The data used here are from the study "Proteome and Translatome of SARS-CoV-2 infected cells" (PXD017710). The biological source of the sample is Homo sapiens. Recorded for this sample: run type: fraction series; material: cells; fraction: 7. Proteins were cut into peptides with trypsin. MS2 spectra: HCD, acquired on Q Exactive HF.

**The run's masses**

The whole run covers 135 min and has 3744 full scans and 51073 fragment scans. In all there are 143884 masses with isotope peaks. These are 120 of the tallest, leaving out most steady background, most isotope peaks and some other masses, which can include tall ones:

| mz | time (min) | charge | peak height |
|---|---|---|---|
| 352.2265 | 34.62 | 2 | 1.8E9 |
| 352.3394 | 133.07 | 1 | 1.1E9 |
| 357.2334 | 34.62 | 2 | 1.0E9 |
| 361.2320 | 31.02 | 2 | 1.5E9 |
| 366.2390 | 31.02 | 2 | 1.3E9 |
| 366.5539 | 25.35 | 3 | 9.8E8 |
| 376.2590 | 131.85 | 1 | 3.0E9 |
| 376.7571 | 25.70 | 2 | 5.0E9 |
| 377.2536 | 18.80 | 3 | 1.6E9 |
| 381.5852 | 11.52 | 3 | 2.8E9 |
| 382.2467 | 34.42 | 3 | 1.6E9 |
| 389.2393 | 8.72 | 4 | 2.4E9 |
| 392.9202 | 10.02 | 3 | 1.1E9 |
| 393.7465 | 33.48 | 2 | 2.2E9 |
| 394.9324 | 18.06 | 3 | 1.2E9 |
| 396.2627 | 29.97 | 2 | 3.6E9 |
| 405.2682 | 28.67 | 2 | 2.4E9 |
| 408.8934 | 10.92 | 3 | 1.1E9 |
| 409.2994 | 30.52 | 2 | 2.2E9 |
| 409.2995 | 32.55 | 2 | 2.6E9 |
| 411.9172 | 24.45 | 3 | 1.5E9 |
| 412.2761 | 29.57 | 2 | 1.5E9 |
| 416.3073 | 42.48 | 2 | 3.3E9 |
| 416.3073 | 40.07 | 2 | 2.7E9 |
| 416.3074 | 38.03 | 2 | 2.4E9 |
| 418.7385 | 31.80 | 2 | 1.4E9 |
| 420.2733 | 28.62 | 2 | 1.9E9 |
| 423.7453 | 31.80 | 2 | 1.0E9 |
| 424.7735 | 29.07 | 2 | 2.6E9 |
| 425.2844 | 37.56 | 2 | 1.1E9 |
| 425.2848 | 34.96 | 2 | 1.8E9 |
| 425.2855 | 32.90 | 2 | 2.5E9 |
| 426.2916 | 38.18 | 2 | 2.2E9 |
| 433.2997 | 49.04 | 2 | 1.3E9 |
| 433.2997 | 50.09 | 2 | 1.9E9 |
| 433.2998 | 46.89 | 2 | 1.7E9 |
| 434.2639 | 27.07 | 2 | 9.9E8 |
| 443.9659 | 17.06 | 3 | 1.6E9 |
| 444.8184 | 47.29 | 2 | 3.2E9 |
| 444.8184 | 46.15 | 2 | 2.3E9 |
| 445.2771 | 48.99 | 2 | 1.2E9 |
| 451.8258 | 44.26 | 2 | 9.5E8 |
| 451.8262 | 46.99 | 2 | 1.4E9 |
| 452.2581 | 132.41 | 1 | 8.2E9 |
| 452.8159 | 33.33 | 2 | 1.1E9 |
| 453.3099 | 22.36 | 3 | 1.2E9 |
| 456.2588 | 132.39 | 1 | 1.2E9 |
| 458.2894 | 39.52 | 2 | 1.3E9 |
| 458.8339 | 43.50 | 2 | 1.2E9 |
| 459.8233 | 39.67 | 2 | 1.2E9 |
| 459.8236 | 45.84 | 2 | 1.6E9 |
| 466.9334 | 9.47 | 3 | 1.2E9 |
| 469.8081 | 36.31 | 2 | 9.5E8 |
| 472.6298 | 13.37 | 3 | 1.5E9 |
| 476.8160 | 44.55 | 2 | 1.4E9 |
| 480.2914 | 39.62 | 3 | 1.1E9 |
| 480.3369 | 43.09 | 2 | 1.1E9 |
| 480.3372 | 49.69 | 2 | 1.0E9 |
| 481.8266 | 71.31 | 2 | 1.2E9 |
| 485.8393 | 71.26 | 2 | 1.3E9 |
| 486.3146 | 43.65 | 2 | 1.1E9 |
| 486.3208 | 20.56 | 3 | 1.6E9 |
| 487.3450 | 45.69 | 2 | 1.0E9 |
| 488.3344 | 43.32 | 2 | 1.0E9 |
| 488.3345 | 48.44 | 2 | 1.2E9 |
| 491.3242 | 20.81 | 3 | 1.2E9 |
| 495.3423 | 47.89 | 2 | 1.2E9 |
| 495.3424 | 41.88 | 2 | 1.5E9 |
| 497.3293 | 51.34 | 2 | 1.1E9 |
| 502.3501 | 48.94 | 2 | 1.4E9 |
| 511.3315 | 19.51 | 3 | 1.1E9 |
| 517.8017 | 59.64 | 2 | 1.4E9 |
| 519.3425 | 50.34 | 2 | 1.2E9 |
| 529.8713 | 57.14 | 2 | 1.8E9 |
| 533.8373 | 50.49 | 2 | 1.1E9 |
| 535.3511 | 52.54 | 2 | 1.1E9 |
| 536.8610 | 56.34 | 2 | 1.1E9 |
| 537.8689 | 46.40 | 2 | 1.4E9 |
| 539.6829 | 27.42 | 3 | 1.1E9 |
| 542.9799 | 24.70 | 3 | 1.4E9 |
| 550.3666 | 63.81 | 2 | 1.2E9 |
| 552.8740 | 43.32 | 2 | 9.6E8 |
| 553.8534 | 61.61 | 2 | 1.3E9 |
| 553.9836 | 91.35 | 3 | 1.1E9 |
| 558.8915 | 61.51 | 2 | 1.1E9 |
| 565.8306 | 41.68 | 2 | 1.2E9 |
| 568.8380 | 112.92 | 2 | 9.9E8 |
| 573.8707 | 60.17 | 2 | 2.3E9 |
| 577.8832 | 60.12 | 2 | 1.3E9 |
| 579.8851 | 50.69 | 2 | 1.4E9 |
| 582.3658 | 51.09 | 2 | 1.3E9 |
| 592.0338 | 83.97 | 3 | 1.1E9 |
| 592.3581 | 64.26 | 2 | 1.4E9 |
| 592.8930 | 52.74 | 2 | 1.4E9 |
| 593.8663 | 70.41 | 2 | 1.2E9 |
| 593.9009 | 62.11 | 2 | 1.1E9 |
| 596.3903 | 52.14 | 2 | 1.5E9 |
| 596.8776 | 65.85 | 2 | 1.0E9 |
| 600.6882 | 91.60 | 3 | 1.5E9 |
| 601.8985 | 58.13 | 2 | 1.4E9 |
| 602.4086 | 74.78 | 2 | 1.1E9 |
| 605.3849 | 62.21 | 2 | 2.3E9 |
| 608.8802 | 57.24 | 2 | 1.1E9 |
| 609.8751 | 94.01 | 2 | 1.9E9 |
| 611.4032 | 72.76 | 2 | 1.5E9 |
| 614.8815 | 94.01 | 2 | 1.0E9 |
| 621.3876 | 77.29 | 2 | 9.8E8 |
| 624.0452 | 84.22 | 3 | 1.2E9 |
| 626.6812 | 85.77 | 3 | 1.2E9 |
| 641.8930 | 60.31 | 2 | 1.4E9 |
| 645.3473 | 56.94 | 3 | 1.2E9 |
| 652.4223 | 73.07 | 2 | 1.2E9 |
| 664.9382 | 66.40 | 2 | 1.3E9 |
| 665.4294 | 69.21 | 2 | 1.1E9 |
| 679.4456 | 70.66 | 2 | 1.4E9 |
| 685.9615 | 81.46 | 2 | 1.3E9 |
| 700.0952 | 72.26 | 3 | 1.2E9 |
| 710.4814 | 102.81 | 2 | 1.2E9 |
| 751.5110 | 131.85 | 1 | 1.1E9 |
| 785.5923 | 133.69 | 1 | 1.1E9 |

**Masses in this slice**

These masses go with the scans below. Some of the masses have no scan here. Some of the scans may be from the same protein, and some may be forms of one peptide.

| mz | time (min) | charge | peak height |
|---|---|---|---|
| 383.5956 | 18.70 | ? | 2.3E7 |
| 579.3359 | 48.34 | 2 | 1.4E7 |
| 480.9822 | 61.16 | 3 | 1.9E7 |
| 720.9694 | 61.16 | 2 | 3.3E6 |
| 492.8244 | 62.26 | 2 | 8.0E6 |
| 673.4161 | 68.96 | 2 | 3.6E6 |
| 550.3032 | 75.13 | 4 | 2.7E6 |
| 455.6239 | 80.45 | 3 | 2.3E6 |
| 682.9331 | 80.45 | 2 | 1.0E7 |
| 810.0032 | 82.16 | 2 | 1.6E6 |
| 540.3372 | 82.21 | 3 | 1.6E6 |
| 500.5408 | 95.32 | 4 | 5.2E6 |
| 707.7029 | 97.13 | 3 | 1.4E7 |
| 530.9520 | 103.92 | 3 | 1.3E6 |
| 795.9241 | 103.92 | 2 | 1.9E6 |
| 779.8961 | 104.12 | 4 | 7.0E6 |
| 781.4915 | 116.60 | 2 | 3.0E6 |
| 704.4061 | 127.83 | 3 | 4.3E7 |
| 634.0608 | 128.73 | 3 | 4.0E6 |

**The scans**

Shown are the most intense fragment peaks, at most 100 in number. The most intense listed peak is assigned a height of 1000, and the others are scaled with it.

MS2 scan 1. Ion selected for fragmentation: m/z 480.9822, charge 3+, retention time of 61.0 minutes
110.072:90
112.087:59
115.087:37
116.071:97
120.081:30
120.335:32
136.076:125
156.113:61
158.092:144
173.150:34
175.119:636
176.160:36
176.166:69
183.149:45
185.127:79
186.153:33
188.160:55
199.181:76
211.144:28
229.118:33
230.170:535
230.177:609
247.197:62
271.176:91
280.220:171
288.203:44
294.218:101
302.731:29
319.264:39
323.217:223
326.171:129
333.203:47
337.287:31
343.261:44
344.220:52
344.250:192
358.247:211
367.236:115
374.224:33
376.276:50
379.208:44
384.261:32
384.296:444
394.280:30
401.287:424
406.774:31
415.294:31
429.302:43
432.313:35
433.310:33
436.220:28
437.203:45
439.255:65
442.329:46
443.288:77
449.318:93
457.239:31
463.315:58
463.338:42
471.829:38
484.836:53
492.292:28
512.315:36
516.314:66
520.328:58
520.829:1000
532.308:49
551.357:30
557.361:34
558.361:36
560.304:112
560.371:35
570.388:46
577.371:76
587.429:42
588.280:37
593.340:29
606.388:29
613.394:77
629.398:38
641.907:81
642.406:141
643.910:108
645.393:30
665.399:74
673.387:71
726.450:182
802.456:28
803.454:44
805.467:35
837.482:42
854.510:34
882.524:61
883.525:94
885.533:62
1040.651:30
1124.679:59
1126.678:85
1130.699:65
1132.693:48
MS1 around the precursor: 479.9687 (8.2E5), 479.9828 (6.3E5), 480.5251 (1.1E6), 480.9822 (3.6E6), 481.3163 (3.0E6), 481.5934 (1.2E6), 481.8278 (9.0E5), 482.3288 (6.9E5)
Fragment annotation:
y1 +R: 175.119
y2 +I: 288.203
y3 +L: 401.287
y4 +D: 516.314
y5 +L: 629.398
y6 +P: 726.450
y7 +Q: 854.510
b1 +(+229.16)-K(+229.16): 587.429
b1++: 294.218
b2++ +Q: 358.247
b3++ +P: 406.774
b4++ +L: 463.315
b5 +D: 1040.651
b5++: 520.829
b6++ +L: 577.371
y1-NH3: 158.092
y2-NH3: 271.176
y3-NH3: 384.261
y7-NH3: 837.482
b5-NH3++: 512.315
internal PLD: 326.171
internal PLDL: 439.255
immonium R-NH3: 112.087
whole tag: 230.170
Potential peptides:
  (+229.16)-K(+229.16)QPLDLIR | 99%
Protein: Anoctamin-6 (ANO6, Q4KMQ2)

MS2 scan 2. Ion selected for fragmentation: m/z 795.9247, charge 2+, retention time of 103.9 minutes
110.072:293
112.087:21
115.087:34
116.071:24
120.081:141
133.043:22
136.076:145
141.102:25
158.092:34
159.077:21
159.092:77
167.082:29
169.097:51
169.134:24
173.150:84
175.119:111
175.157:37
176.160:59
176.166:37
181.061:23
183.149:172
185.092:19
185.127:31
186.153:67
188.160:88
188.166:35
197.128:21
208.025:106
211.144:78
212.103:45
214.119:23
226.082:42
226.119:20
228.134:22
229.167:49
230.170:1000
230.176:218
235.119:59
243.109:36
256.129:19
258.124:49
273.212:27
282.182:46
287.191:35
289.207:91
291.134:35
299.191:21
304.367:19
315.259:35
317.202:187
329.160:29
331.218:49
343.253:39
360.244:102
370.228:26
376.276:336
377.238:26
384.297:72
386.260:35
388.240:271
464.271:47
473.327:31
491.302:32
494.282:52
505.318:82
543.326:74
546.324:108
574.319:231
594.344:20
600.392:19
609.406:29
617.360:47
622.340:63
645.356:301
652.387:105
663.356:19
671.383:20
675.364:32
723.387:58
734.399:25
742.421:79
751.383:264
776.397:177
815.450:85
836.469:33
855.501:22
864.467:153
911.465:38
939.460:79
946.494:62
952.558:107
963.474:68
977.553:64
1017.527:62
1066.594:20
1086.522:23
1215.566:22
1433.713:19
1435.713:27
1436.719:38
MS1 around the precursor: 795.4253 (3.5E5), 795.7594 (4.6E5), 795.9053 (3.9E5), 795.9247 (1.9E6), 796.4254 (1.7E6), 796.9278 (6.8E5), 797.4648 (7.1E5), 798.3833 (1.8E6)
Fragment annotation:
y1 +K(+229.16): 376.276
y2 +E: 505.318
y3 +F: 652.387
y4 +Y: 815.450
y5 +M: 946.494
y6 +A: 1017.527
b1 +(+229.16)-S: 317.202
b2 +A: 388.240
b3 +W: 574.319
b4 +A: 645.356
b5 +M: 776.397
b6 +Y: 939.460
b7 +F: 1086.522
b8 +E: 1215.566
b2-H2O: 370.228
a1: 289.207
a2: 360.244
a3: 546.324
a4: 617.360
a6: 911.465
internal AWA: 329.160
immonium F: 120.081
immonium Y: 136.076
immonium W: 159.092
whole tag: 230.170
Potential peptides:
  (+229.16)-SAWAMYFEK(+229.16) | 99%
Protein: Large subunit GTPase 1 homolog (LSG1, Q9H089)

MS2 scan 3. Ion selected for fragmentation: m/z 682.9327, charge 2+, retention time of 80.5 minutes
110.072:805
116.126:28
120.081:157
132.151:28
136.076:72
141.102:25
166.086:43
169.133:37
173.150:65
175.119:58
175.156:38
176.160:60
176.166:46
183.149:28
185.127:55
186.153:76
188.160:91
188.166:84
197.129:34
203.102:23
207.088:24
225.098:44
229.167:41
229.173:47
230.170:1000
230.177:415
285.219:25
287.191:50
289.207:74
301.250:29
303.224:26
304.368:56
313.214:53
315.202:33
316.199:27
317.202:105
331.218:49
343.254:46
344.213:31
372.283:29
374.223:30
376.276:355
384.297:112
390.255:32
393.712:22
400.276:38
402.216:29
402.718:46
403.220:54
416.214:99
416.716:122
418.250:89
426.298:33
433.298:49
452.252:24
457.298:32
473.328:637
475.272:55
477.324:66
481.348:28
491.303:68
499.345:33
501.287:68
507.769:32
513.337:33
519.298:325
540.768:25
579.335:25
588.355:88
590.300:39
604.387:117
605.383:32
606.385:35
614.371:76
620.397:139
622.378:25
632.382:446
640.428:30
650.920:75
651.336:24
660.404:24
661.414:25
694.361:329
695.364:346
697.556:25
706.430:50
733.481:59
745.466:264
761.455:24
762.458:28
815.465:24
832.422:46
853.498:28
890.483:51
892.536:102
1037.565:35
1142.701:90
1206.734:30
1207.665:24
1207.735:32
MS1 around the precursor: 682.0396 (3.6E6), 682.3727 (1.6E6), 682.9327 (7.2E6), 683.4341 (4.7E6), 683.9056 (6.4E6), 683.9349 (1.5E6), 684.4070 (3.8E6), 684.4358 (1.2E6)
Fragment annotation:
y1 +K(+229.16): 376.276
y2 +P: 473.328
y3 +F: 620.397
y4 +I: 733.481
b1 +(+229.16)-S: 317.202
b2 +T: 418.250
b3 +T: 519.298
b4 +I: 632.382
b5 +I: 745.466
b6 +F: 892.536
b3-H2O: 501.287
b4-H2O: 614.371
a1: 289.207
a2: 390.255
a3: 491.303
a4: 604.387
immonium F: 120.081
whole tag: 230.170
Potential peptides:
  (+229.16)-STTIIFPK(+229.16) | 99%
Protein: Refilin-A (RFLNA, Q6ZTI6)

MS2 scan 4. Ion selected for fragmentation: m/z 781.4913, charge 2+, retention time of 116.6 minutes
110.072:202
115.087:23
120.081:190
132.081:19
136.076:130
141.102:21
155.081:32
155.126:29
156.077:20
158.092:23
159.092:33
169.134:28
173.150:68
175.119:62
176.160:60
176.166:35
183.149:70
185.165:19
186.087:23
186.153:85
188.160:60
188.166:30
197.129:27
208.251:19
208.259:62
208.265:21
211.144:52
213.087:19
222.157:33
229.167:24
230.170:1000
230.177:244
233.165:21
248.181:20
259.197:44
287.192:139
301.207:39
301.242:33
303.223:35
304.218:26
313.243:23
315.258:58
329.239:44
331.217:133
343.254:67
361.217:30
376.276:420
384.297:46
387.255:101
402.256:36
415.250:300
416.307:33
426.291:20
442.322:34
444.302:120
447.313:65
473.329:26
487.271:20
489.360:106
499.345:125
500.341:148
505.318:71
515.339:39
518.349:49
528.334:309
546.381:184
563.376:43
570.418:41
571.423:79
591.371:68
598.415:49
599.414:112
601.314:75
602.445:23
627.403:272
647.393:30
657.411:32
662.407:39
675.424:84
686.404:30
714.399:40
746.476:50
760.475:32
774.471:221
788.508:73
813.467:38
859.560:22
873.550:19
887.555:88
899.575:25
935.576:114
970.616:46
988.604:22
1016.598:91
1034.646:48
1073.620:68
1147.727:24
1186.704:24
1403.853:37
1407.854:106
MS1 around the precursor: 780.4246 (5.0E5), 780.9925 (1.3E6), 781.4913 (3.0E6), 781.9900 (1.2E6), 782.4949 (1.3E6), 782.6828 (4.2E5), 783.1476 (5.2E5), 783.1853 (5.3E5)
Fragment annotation:
y1 +K(+229.16): 376.276
y2 +L: 489.360
y3 +G: 546.381
y4 +E: 675.424
y5 +L: 788.508
y6 +F: 935.576
y7 +V: 1034.646
y8 +L: 1147.727
b1 +(+229.16)-G: 287.192
b2 +Q: 415.250
b3 +L: 528.334
b4 +V: 627.403
b5 +F: 774.471
b6 +L: 887.555
b7 +E: 1016.598
b8 +G: 1073.620
b9 +L: 1186.704
y4-H2O: 657.411
a1: 259.197
a2: 387.255
a3: 500.341
a5: 746.476
a6: 859.560
a7: 988.604
immonium F: 120.081
whole tag: 230.170
Potential peptides:
  (+229.16)-GQLVFLEGLK(+229.16) | 99%
Protein: Elongator complex protein 6 (ELP6, Q0PNE2)

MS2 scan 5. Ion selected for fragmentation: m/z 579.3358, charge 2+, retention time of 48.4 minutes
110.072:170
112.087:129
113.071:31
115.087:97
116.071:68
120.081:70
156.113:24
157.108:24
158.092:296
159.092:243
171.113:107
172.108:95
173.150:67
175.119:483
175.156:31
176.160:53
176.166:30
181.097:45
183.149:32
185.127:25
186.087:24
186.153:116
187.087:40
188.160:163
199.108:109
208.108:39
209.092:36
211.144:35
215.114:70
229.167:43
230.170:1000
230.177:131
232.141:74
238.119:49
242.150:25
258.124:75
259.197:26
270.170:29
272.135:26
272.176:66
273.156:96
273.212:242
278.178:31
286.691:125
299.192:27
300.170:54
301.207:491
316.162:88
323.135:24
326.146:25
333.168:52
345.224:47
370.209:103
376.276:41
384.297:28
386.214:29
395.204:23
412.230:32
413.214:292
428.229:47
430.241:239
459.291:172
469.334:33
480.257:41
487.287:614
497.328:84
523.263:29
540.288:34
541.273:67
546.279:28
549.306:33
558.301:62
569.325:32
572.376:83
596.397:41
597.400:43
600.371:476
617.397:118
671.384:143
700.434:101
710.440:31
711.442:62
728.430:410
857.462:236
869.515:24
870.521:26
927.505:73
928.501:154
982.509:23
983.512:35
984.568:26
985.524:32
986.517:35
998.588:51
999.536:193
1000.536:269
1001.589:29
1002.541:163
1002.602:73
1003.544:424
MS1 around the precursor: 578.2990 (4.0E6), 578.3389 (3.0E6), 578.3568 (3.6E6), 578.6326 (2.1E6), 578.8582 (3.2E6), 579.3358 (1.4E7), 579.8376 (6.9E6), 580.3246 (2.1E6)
Fragment annotation:
y1 +R: 175.119
y2 +G: 232.141
y4 +PT: 430.241
y5 +Q: 558.301
y6 +L: 671.384
y7 +W: 857.462
b1 +(+229.16)-A: 301.207
b2 +W: 487.287
b3 +L: 600.371
b4 +Q: 728.430
y1-H2O: 157.108
y1-NH3: 158.092
y2-NH3: 215.114
y3-NH3: 316.162
y4-H2O: 412.230
y4-NH3: 413.214
y5-H2O: 540.288
y5-NH3: 541.273
a1: 273.212
a2: 459.291
a3: 572.376
a4: 700.434
internal PT-CO: 171.113
internal PT-H2O: 181.097
internal PT: 199.108
internal LQ: 242.150
internal WL-CO: 272.176
internal WL: 300.170
internal WLQ: 428.229
immonium R-NH3: 112.087
immonium W: 159.092
whole tag: 230.170
Potential peptides:
  (+229.16)-AWLQPTGR | 99%
Protein: Probable cysteine--tRNA ligase, mitochondrial (CARS2, Q9HA77)

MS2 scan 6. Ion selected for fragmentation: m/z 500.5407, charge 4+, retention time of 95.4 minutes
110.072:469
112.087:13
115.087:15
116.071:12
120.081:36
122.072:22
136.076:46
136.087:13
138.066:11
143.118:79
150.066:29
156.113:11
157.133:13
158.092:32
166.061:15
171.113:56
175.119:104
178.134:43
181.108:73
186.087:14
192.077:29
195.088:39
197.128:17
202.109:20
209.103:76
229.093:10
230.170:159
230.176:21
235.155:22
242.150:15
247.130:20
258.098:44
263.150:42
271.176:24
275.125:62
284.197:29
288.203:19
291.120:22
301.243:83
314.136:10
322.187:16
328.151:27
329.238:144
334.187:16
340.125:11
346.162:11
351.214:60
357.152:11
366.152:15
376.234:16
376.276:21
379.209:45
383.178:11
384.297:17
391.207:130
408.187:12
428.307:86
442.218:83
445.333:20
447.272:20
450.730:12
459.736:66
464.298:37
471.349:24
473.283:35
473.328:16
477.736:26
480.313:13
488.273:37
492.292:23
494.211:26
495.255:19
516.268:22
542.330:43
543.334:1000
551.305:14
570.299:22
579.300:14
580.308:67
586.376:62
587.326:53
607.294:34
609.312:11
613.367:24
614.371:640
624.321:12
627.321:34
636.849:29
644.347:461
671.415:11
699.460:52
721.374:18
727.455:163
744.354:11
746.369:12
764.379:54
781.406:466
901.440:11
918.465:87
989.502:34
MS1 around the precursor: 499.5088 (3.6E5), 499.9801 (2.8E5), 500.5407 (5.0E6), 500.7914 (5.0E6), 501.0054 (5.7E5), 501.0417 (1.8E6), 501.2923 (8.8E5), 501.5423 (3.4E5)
Fragment annotation:
y1 +R: 175.119
y2 +L: 288.203
y4 +GQ: 473.283
y5 +N: 587.326
y6 +G: 644.347
y7 +H: 781.406
y7++: 391.207
y8 +H: 918.465
y8++: 459.736
y9 +A: 989.502
y9++: 495.255
y11++ +GL: 580.308
y12++ +L: 636.849
b1 +(+229.16)-V: 329.238
b2 +V: 428.307
b3 +D: 543.334
b4 +A: 614.371
b5 +I: 727.455
y1-NH3: 158.092
y2-NH3: 271.176
y5-NH3: 570.299
y6-NH3: 627.321
y7-NH3: 764.379
y8-NH3: 901.440
a1: 301.243
a4: 586.376
a5: 699.460
internal LG-CO: 143.118
internal LG: 171.113
internal AH-CO: 181.108
internal GQ: 186.087
internal HG: 195.088
internal AH: 209.103
internal GNG: 229.093
internal QL: 242.150
internal HH-CO: 247.130
internal HH: 275.125
internal ILG: 284.197
internal LAH: 322.187
internal AHH: 346.162
internal GNGQ: 357.152
internal HGNG: 366.152
internal GLAH: 379.209
immonium H: 110.072
immonium R-NH3: 112.087
whole tag: 230.170
Potential peptides:
  (+229.16)-VVDAILGLAHHGNGQLR | 99%
Protein: Probable cysteine--tRNA ligase, mitochondrial (CARS2, Q9HA77)

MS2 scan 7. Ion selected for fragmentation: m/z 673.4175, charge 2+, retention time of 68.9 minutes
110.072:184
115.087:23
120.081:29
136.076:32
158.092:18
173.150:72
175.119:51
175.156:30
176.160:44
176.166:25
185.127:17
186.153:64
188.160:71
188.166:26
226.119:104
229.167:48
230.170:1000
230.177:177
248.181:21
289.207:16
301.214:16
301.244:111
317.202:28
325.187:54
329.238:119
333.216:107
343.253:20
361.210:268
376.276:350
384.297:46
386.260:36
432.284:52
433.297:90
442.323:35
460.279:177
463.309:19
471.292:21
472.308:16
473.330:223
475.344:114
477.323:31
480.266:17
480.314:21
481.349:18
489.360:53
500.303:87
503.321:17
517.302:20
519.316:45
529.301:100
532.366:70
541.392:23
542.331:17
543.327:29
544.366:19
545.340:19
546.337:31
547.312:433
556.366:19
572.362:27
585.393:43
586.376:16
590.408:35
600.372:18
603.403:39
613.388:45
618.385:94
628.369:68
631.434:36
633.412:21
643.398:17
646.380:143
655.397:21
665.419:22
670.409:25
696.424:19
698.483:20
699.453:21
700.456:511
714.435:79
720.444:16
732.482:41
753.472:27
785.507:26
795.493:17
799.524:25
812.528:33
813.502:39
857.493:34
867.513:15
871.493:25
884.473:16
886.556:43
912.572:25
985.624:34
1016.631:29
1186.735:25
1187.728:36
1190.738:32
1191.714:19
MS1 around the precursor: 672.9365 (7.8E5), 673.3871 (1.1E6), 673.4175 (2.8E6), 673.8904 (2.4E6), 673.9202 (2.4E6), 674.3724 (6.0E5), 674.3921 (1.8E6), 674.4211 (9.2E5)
Fragment annotation:
y1 +K(+229.16): 376.276
y2 +V: 475.344
y3 +Q: 603.403
y4 +P: 700.456
y5 +V: 799.524
y6 +S: 886.556
y7 +V: 985.624
b1 +(+229.16)-M: 361.210
b2 +V: 460.279
b3 +S: 547.312
b4 +V: 646.380
b6 +PQ: 871.493
y3-H2O: 585.393
y3-NH3: 586.376
b3-H2O: 529.301
b4-H2O: 628.369
a1: 333.216
a2: 432.284
a3: 519.316
a4: 618.385
internal VPQ: 325.187
whole tag: 230.170
Potential peptides:
  (+229.16)-MVSVPQVK(+229.16) | 99%
Protein: Transmembrane 7 superfamily member 3 (TM7SF3, Q9NS93)
Likely also present: (+229.16)-VGNLTVVGK(+229.16), charge 2, m/z 672.94; its peaks: b2 386.260, y2 433.297, b3 500.303, y3 532.366, b4 613.388, y4 631.434, b5 714.435, y5 732.482, b6 813.502, b7 912.572, y8 1016.631

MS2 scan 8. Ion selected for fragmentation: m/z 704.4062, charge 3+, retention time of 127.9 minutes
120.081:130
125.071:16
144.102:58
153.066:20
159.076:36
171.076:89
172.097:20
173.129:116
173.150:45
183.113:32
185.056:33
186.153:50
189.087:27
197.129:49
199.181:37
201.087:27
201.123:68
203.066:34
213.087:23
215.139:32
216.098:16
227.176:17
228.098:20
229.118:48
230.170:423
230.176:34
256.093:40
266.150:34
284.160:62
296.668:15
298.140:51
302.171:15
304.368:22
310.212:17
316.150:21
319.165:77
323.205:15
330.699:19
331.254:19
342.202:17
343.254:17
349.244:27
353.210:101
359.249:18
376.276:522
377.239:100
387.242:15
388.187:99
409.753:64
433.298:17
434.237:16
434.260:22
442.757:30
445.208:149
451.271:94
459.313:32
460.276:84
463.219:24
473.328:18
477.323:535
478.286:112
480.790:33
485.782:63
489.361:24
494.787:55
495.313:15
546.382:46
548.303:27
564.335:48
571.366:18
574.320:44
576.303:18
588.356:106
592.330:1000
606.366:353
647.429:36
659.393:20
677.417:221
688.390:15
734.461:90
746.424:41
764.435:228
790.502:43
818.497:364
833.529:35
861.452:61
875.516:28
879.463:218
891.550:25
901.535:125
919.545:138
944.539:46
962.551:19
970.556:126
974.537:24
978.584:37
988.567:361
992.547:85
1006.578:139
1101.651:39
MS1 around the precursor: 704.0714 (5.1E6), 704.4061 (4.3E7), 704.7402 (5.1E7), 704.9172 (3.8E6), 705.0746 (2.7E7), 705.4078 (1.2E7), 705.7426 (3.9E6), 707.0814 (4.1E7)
Fragment annotation:
y1 +K(+229.16): 376.276
y2 +T: 477.323
y3 +E: 606.366
y5 +SA: 764.435
y6 +D: 879.463
y7 +L: 992.547
b1 +(+229.16)-F: 377.239
b2 +T: 478.286
b3 +N: 592.330
b5 +LL: 818.497
b6 +T: 919.545
b7 +S: 1006.578
y1-NH3: 359.249
y2-H2O: 459.313
y3-H2O: 588.356
y4-H2O: 659.393
y5-H2O: 746.424
y6-H2O: 861.452
y7-H2O: 974.537
b2-H2O: 460.276
b3-H2O: 574.320
b4-NH3: 688.390
b6-H2O: 901.535
b7-H2O: 988.567
b8-H2O: 1101.651
a1: 349.244
a3: 564.335
a5: 790.502
a6: 891.550
a7: 978.584
internal SA: 159.076
internal TS-H2O: 171.076
internal SI-CO: 173.129
internal SI-H2O: 183.113
internal DS-H2O: 185.056
internal TS: 189.087
internal LT-H2O: 197.129
internal LL-CO: 199.181
internal AE: 201.087
internal SI: 201.123
internal DS: 203.066
internal LT: 215.139
internal TN: 216.098
internal LL: 227.176
internal LD: 229.118
internal LTS-H2O: 284.160
internal LDS-H2O: 298.140
internal LTS: 302.171
internal LDS: 316.150
internal ILD: 342.202
immonium F: 120.081
whole tag: 230.170
Potential peptides:
  (+229.16)-FTNLLTSILDSAETK(+229.16) | 99%
Protein: Kynureninase (KYNU, Q16719)

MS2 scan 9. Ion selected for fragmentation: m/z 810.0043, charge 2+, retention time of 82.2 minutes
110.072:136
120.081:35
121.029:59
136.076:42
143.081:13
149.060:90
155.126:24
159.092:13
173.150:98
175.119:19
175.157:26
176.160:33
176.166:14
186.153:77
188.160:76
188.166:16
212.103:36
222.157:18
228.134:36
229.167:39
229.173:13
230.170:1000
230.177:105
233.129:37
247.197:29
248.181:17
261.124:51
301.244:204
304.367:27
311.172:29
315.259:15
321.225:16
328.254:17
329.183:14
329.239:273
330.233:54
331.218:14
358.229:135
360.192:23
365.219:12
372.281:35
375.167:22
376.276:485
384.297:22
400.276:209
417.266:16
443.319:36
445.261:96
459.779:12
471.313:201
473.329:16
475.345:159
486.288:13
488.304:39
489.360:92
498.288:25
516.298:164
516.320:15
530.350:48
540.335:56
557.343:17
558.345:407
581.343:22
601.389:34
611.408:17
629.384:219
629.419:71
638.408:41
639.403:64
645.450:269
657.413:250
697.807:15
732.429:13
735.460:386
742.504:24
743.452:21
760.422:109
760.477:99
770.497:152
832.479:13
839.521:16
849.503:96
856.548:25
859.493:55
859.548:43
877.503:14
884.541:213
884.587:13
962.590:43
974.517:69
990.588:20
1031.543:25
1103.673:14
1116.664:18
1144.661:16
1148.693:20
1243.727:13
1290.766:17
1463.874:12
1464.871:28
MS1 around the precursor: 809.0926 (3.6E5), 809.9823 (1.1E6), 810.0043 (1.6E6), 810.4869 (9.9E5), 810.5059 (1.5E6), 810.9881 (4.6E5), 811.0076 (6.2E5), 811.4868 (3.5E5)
Fragment annotation:
y1 +K(+229.16): 376.276
y2 +V: 475.345
y3 +Y: 638.408
y4 +P: 735.460
y5 +N: 849.503
y6 +L: 962.590
y8 +SV: 1148.693
y10 +AA: 1290.766
b1 +(+229.16)-V: 329.239
b2 +A: 400.276
b3 +A: 471.313
b4 +S: 558.345
b5 +V: 657.413
b6 +L: 770.497
b7 +N: 884.541
b9 +PY: 1144.661
b10 +V: 1243.727
y5-NH3: 832.479
b4-H2O: 540.335
b5-H2O: 639.403
a1: 301.244
a2: 372.281
a3: 443.319
a4: 530.350
a5: 629.419
a6: 742.504
a7: 856.548
a9: 1116.664
internal AA: 143.081
internal NP: 212.103
internal LN: 228.134
internal PY-CO: 233.129
internal PY: 261.124
internal AASV: 329.183
internal PYV: 360.192
internal NPY: 375.167
immonium Y: 136.076
whole tag: 230.170
Potential peptides:
  (+229.16)-VAASVLNPYVK(+229.16) | 99%
Protein: ATP synthase peripheral stalk subunit OSCP, mitochondrial (ATP5PO, P48047)

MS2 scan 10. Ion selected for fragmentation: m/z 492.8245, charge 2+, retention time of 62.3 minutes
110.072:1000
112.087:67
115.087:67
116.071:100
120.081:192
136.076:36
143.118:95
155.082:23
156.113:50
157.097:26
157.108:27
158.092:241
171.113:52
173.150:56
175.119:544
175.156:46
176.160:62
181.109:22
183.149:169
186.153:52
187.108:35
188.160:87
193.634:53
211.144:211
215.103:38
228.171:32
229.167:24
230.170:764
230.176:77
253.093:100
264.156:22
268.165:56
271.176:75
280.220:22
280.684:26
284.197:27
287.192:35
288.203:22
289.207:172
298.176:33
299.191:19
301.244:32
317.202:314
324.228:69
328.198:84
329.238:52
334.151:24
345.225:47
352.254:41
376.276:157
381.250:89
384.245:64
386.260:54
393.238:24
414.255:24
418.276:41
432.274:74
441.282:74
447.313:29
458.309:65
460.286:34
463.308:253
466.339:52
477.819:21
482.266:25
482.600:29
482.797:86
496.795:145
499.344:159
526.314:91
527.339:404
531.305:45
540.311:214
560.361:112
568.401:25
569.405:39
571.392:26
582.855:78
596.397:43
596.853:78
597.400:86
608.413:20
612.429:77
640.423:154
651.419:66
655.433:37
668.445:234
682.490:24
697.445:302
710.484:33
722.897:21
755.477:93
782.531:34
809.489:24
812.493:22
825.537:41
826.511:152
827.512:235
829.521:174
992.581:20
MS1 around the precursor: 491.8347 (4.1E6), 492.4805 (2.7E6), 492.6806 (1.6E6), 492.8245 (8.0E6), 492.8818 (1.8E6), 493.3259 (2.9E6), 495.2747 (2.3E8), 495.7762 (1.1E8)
Fragment annotation:
y1 +R: 175.119
y2 +L: 288.203
y3 +G: 345.225
y4 +L: 458.309
y5 +L: 571.392
y6 +P: 668.445
b1 +(+229.16)-S: 317.202
b2 +P: 414.255
b3 +L: 527.339
b4 +L: 640.423
b5 +G: 697.445
y1-H2O: 157.108
y1-NH3: 158.092
y2-NH3: 271.176
y3-NH3: 328.198
y4-NH3: 441.282
y6-NH3: 651.419
a1: 289.207
a2: 386.260
a3: 499.344
a4: 612.429
internal LLG: 284.197
internal PLL: 324.228
internal PLLG: 381.250
immonium R-NH3: 112.087
whole tag: 230.170
Potential peptides:
  (+229.16)-SPLLGLR | 99%
Protein: Aquaporin-11 (AQP11, Q8NBQ7)

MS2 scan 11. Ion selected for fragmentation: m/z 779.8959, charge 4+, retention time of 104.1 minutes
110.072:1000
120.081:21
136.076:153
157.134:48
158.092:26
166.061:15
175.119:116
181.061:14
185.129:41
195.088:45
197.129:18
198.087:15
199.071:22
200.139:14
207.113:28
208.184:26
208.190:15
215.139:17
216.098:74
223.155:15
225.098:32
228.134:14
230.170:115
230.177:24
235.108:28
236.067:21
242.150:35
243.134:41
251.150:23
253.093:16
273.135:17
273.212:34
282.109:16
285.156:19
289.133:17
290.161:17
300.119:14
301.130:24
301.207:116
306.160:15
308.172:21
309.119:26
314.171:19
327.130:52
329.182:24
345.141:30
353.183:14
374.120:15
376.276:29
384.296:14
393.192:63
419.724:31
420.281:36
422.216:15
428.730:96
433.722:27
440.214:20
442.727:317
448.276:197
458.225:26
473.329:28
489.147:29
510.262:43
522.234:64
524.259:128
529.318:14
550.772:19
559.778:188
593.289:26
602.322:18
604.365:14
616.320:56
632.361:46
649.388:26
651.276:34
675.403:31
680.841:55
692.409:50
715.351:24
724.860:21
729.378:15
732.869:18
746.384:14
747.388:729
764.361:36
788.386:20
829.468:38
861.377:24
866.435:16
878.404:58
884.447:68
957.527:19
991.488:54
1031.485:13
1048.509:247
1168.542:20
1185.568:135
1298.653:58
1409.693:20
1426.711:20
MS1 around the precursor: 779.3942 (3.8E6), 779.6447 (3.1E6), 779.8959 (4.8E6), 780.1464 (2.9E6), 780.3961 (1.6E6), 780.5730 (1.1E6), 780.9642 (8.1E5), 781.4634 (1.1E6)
Fragment annotation:
y1 +R: 175.119
y2 +M: 306.160
y3 +S: 393.192
y4 +E: 522.234
y5 +E: 651.276
y6 +I: 764.361
y7 +N: 878.404
y8 +L: 991.488
y9 +G: 1048.509
y10 +H: 1185.568
y10++: 593.289
y11 +L: 1298.653
y12 +Q: 1426.711
b1 +(+229.16)-A: 301.207
b2 +F: 448.276
b4 +PS: 632.361
b5 +D: 747.388
b6 +H: 884.447
b6++: 442.727
b7++ +Y: 524.259
b8++ +A: 559.778
b9++ +I: 616.320
b10++ +E: 680.841
b12++ +SQ: 788.386
b18+++: 746.384
y1-NH3: 158.092
y2-NH3: 289.133
y7-NH3: 861.377
y9-NH3: 1031.485
y10-NH3: 1168.542
y12-NH3: 1409.693
b5-H2O: 729.378
b6-H2O: 866.435
b6-H2O++: 433.722
b8-H2O++: 550.772
b11-H2O++: 715.351
a1: 273.212
a2: 420.281
a4: 604.365
internal AI-CO: 157.134
internal AI: 185.129
internal HG: 195.088
internal SQ-H2O: 198.087
internal LN-CO: 200.139
internal YA-CO: 207.113
internal IE-CO: 215.139
internal SQ: 216.098
internal LH-CO: 223.155
internal DH-CO: 225.098
internal LN: 228.134
internal YA: 235.108
internal QL: 242.150
internal IE: 243.134
internal LH: 251.150
internal DH: 253.093
internal HY-CO: 273.135
internal PSD-H2O: 282.109
internal GLN: 285.156
internal PSD: 300.119
internal HY: 301.130
internal LHG: 308.172
internal AIE: 314.171
internal ESQ-H2O: 327.130
internal SQL: 329.182
internal ESQ: 345.141
internal HGLN: 422.216
internal IESQ: 458.225
immonium H: 110.072
immonium F: 120.081
immonium Y: 136.076
whole tag: 230.170
Potential peptides:
  (+229.16)-AFPSDHYAIESQLQLHGLNIEESMR isolated at M+2 | 99%
Protein: Kynureninase (KYNU, Q16719)

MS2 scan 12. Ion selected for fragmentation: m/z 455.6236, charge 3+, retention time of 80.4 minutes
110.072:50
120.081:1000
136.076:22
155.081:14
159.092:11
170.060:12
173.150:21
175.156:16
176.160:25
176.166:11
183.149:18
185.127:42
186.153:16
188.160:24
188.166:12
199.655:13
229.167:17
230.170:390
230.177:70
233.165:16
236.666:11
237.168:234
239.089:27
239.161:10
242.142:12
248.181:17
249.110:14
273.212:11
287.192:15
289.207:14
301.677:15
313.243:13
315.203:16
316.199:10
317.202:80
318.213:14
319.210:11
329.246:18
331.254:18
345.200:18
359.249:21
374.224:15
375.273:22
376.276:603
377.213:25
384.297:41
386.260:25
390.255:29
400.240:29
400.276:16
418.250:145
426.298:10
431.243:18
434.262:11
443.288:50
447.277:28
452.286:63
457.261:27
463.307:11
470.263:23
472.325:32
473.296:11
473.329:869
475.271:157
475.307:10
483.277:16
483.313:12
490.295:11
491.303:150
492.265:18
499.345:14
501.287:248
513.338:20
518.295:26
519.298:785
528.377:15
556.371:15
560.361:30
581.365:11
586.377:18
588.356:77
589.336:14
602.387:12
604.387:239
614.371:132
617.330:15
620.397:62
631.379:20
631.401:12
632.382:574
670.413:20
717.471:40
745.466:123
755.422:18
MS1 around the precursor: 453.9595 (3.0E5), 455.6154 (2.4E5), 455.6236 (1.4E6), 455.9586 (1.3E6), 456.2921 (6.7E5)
The same neutral mass as scan 3, in a different charge state and at about the same time. Recurring here: that scan's b1, b2, b3, b4, b5, y1, y2 and y3.
Fragment annotation:
y1 +K(+229.16): 376.276
y2 +P: 473.329
y2++: 237.168
y3 +F: 620.397
b1 +(+229.16)-S: 317.202
b2 +T: 418.250
b3 +T: 519.298
b4 +I: 632.382
b5 +I: 745.466
y1-NH3: 359.249
y3-H2O: 602.387
b2-H2O: 400.240
b3-H2O: 501.287
b4-H2O: 614.371
a1: 289.207
a2: 390.255
a3: 491.303
a4: 604.387
a5: 717.471
immonium F: 120.081
whole tag: 230.170
Potential peptides:
  (+229.16)-STTIIFPK(+229.16) | 99%
Protein: Refilin-A (RFLNA, Q6ZTI6)

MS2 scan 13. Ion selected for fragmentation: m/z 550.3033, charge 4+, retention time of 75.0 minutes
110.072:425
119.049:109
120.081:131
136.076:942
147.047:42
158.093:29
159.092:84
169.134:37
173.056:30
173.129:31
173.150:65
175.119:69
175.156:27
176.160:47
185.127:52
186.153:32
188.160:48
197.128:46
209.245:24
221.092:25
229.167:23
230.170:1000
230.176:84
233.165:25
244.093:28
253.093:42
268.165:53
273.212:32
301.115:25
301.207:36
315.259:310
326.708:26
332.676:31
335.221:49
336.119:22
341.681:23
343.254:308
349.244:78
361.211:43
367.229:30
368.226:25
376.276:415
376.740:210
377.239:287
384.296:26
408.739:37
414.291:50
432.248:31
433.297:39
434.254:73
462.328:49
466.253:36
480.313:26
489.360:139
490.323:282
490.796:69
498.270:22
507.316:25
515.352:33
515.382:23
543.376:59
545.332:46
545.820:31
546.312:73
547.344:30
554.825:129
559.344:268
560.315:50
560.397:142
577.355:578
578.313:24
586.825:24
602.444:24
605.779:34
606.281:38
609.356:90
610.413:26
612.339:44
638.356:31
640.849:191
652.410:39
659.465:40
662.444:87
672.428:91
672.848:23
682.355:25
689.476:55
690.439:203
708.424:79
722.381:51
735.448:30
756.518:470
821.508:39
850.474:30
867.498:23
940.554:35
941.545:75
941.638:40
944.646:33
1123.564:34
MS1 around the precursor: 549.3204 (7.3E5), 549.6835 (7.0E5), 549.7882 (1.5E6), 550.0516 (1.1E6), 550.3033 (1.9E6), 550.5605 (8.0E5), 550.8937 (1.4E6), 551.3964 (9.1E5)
Fragment annotation: no assignments
Potential peptides: unassigned

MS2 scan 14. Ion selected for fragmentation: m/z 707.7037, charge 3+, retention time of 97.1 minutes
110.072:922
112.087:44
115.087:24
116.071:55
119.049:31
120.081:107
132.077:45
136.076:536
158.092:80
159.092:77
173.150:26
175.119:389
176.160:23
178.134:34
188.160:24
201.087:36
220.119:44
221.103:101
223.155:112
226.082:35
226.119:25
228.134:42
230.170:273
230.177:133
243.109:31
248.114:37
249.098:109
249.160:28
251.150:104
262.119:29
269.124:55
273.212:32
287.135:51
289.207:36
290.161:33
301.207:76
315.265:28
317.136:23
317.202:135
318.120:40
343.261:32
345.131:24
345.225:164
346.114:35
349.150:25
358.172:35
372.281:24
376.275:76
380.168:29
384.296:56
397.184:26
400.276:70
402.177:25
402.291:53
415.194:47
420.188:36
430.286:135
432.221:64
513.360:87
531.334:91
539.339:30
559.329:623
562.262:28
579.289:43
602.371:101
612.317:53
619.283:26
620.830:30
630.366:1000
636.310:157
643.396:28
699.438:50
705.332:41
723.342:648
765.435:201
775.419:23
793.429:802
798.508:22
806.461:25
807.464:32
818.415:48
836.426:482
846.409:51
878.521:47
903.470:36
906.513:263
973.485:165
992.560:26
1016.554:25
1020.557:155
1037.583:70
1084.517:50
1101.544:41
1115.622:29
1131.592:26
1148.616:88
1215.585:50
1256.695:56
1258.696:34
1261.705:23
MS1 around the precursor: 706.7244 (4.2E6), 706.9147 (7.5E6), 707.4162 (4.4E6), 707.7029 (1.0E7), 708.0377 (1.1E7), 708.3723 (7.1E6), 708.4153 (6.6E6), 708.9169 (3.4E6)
Fragment annotation:
y1 +R: 175.119
y4 +GAE: 432.221
y5 +F: 579.289
y6 +G: 636.310
y7 +S: 723.342
y8 +L: 836.426
y9 +H: 973.485
y10 +Q: 1101.544
y11 +N: 1215.585
y15++: 846.409
b1 +(+229.16)-S: 317.202
b2 +L: 430.286
b3 +E: 559.329
b4 +A: 630.366
b5 +Y: 793.429
b6 +L: 906.513
b7 +N: 1020.557
b8 +Q: 1148.616
y1-NH3: 158.092
y2-NH3: 287.135
y3-NH3: 358.172
y4-NH3: 415.194
y5-NH3: 562.262
y6-NH3: 619.283
y7-H2O: 705.332
y8-H2O: 818.415
y10-NH3: 1084.517
b5-H2O: 775.419
b8-NH3: 1131.592
a1: 289.207
a2: 402.291
a3: 531.334
a4: 602.371
a5: 765.435
a6: 878.521
a7: 992.560
internal EA: 201.087
internal HL-CO: 223.155
internal LN: 228.134
internal NQ: 243.109
internal HL: 251.150
internal GFG: 262.119
internal SGFG: 349.150
internal NQH: 380.168
immonium H: 110.072
immonium R-NH3: 112.087
immonium F: 120.081
immonium Y: 136.076
whole tag: 230.170
Potential peptides:
  (+229.16)-SLEAYLNQHLSGFGAER | 99%
Protein: Acyl-CoA dehydrogenase family member 11 (ACAD11, Q709F0)

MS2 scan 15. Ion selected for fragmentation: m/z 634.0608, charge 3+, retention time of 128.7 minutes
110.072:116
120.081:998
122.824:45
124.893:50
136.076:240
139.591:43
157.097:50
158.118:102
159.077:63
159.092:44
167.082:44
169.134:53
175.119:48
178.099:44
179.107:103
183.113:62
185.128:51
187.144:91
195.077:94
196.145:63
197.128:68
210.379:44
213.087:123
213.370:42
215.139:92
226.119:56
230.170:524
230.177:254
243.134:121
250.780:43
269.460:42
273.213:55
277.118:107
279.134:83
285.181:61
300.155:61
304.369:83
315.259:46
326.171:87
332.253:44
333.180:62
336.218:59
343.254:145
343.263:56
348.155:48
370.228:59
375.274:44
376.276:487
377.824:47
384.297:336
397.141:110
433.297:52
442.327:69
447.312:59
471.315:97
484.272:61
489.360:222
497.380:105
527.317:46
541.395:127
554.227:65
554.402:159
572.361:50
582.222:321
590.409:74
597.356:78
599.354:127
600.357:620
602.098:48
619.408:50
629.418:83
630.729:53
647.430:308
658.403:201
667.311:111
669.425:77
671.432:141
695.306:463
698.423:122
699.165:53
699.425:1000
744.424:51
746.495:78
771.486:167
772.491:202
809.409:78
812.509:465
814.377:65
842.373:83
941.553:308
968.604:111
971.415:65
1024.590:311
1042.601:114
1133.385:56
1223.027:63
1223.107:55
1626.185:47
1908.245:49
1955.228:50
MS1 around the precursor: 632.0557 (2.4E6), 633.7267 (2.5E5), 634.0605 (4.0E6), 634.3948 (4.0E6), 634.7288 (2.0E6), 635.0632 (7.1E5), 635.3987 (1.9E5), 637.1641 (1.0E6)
Fragment annotation: no assignments
Potential peptides: unidentified

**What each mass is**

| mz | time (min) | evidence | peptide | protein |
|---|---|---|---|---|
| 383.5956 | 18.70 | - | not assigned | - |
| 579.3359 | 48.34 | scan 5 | (+229.16)-AWLQPTGR | CARS2 |
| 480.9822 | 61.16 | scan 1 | (+229.16)-K(+229.16)QPLDLIR | ANO6 |
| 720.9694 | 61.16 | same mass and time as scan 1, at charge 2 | (+229.16)-K(+229.16)QPLDLIR | ANO6 |
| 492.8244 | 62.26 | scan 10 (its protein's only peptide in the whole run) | (+229.16)-SPLLGLR | AQP11 (rests on one peptide) |
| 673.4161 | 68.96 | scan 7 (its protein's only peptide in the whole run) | (+229.16)-MVSVPQVK(+229.16) | TM7SF3 (rests on one peptide) |
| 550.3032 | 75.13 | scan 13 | not assigned | - |
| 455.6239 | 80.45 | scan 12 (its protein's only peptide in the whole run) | (+229.16)-STTIIFPK(+229.16) | RFLNA (rests on one peptide) |
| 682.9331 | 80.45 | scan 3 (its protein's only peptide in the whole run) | (+229.16)-STTIIFPK(+229.16) | RFLNA (rests on one peptide) |
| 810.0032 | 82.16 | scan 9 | (+229.16)-VAASVLNPYVK(+229.16) | ATP5PO |
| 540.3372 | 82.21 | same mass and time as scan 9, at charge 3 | (+229.16)-VAASVLNPYVK(+229.16) | ATP5PO |
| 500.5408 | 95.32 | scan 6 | (+229.16)-VVDAILGLAHHGNGQLR | CARS2 |
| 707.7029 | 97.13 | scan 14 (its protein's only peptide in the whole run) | (+229.16)-SLEAYLNQHLSGFGAER | ACAD11 (rests on one peptide) |
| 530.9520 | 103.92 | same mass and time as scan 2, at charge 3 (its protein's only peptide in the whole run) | (+229.16)-SAWAMYFEK(+229.16) | LSG1 (rests on one peptide) |
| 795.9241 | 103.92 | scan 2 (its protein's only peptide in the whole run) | (+229.16)-SAWAMYFEK(+229.16) | LSG1 (rests on one peptide) |
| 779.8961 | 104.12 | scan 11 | (+229.16)-AFPSDHYAIESQLQLHGLNIEESMR isolated at M+2 | KYNU |
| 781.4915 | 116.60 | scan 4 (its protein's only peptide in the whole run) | (+229.16)-GQLVFLEGLK(+229.16) | ELP6 (rests on one peptide) |
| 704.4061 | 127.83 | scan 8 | (+229.16)-FTNLLTSILDSAETK(+229.16) | KYNU |
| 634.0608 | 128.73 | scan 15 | not assigned | - |

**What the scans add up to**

- Scans 5 and 6: 2 peptides of Probable cysteine--tRNA ligase, mitochondrial (CARS2, Q9HA77). These scans cover residues 41-48 and 419-435 of its 564 residues.
- Scans 8 and 11: 2 peptides of Kynureninase (KYNU, Q16719). These scans cover residues 164-188 and 450-464 of its 465 residues.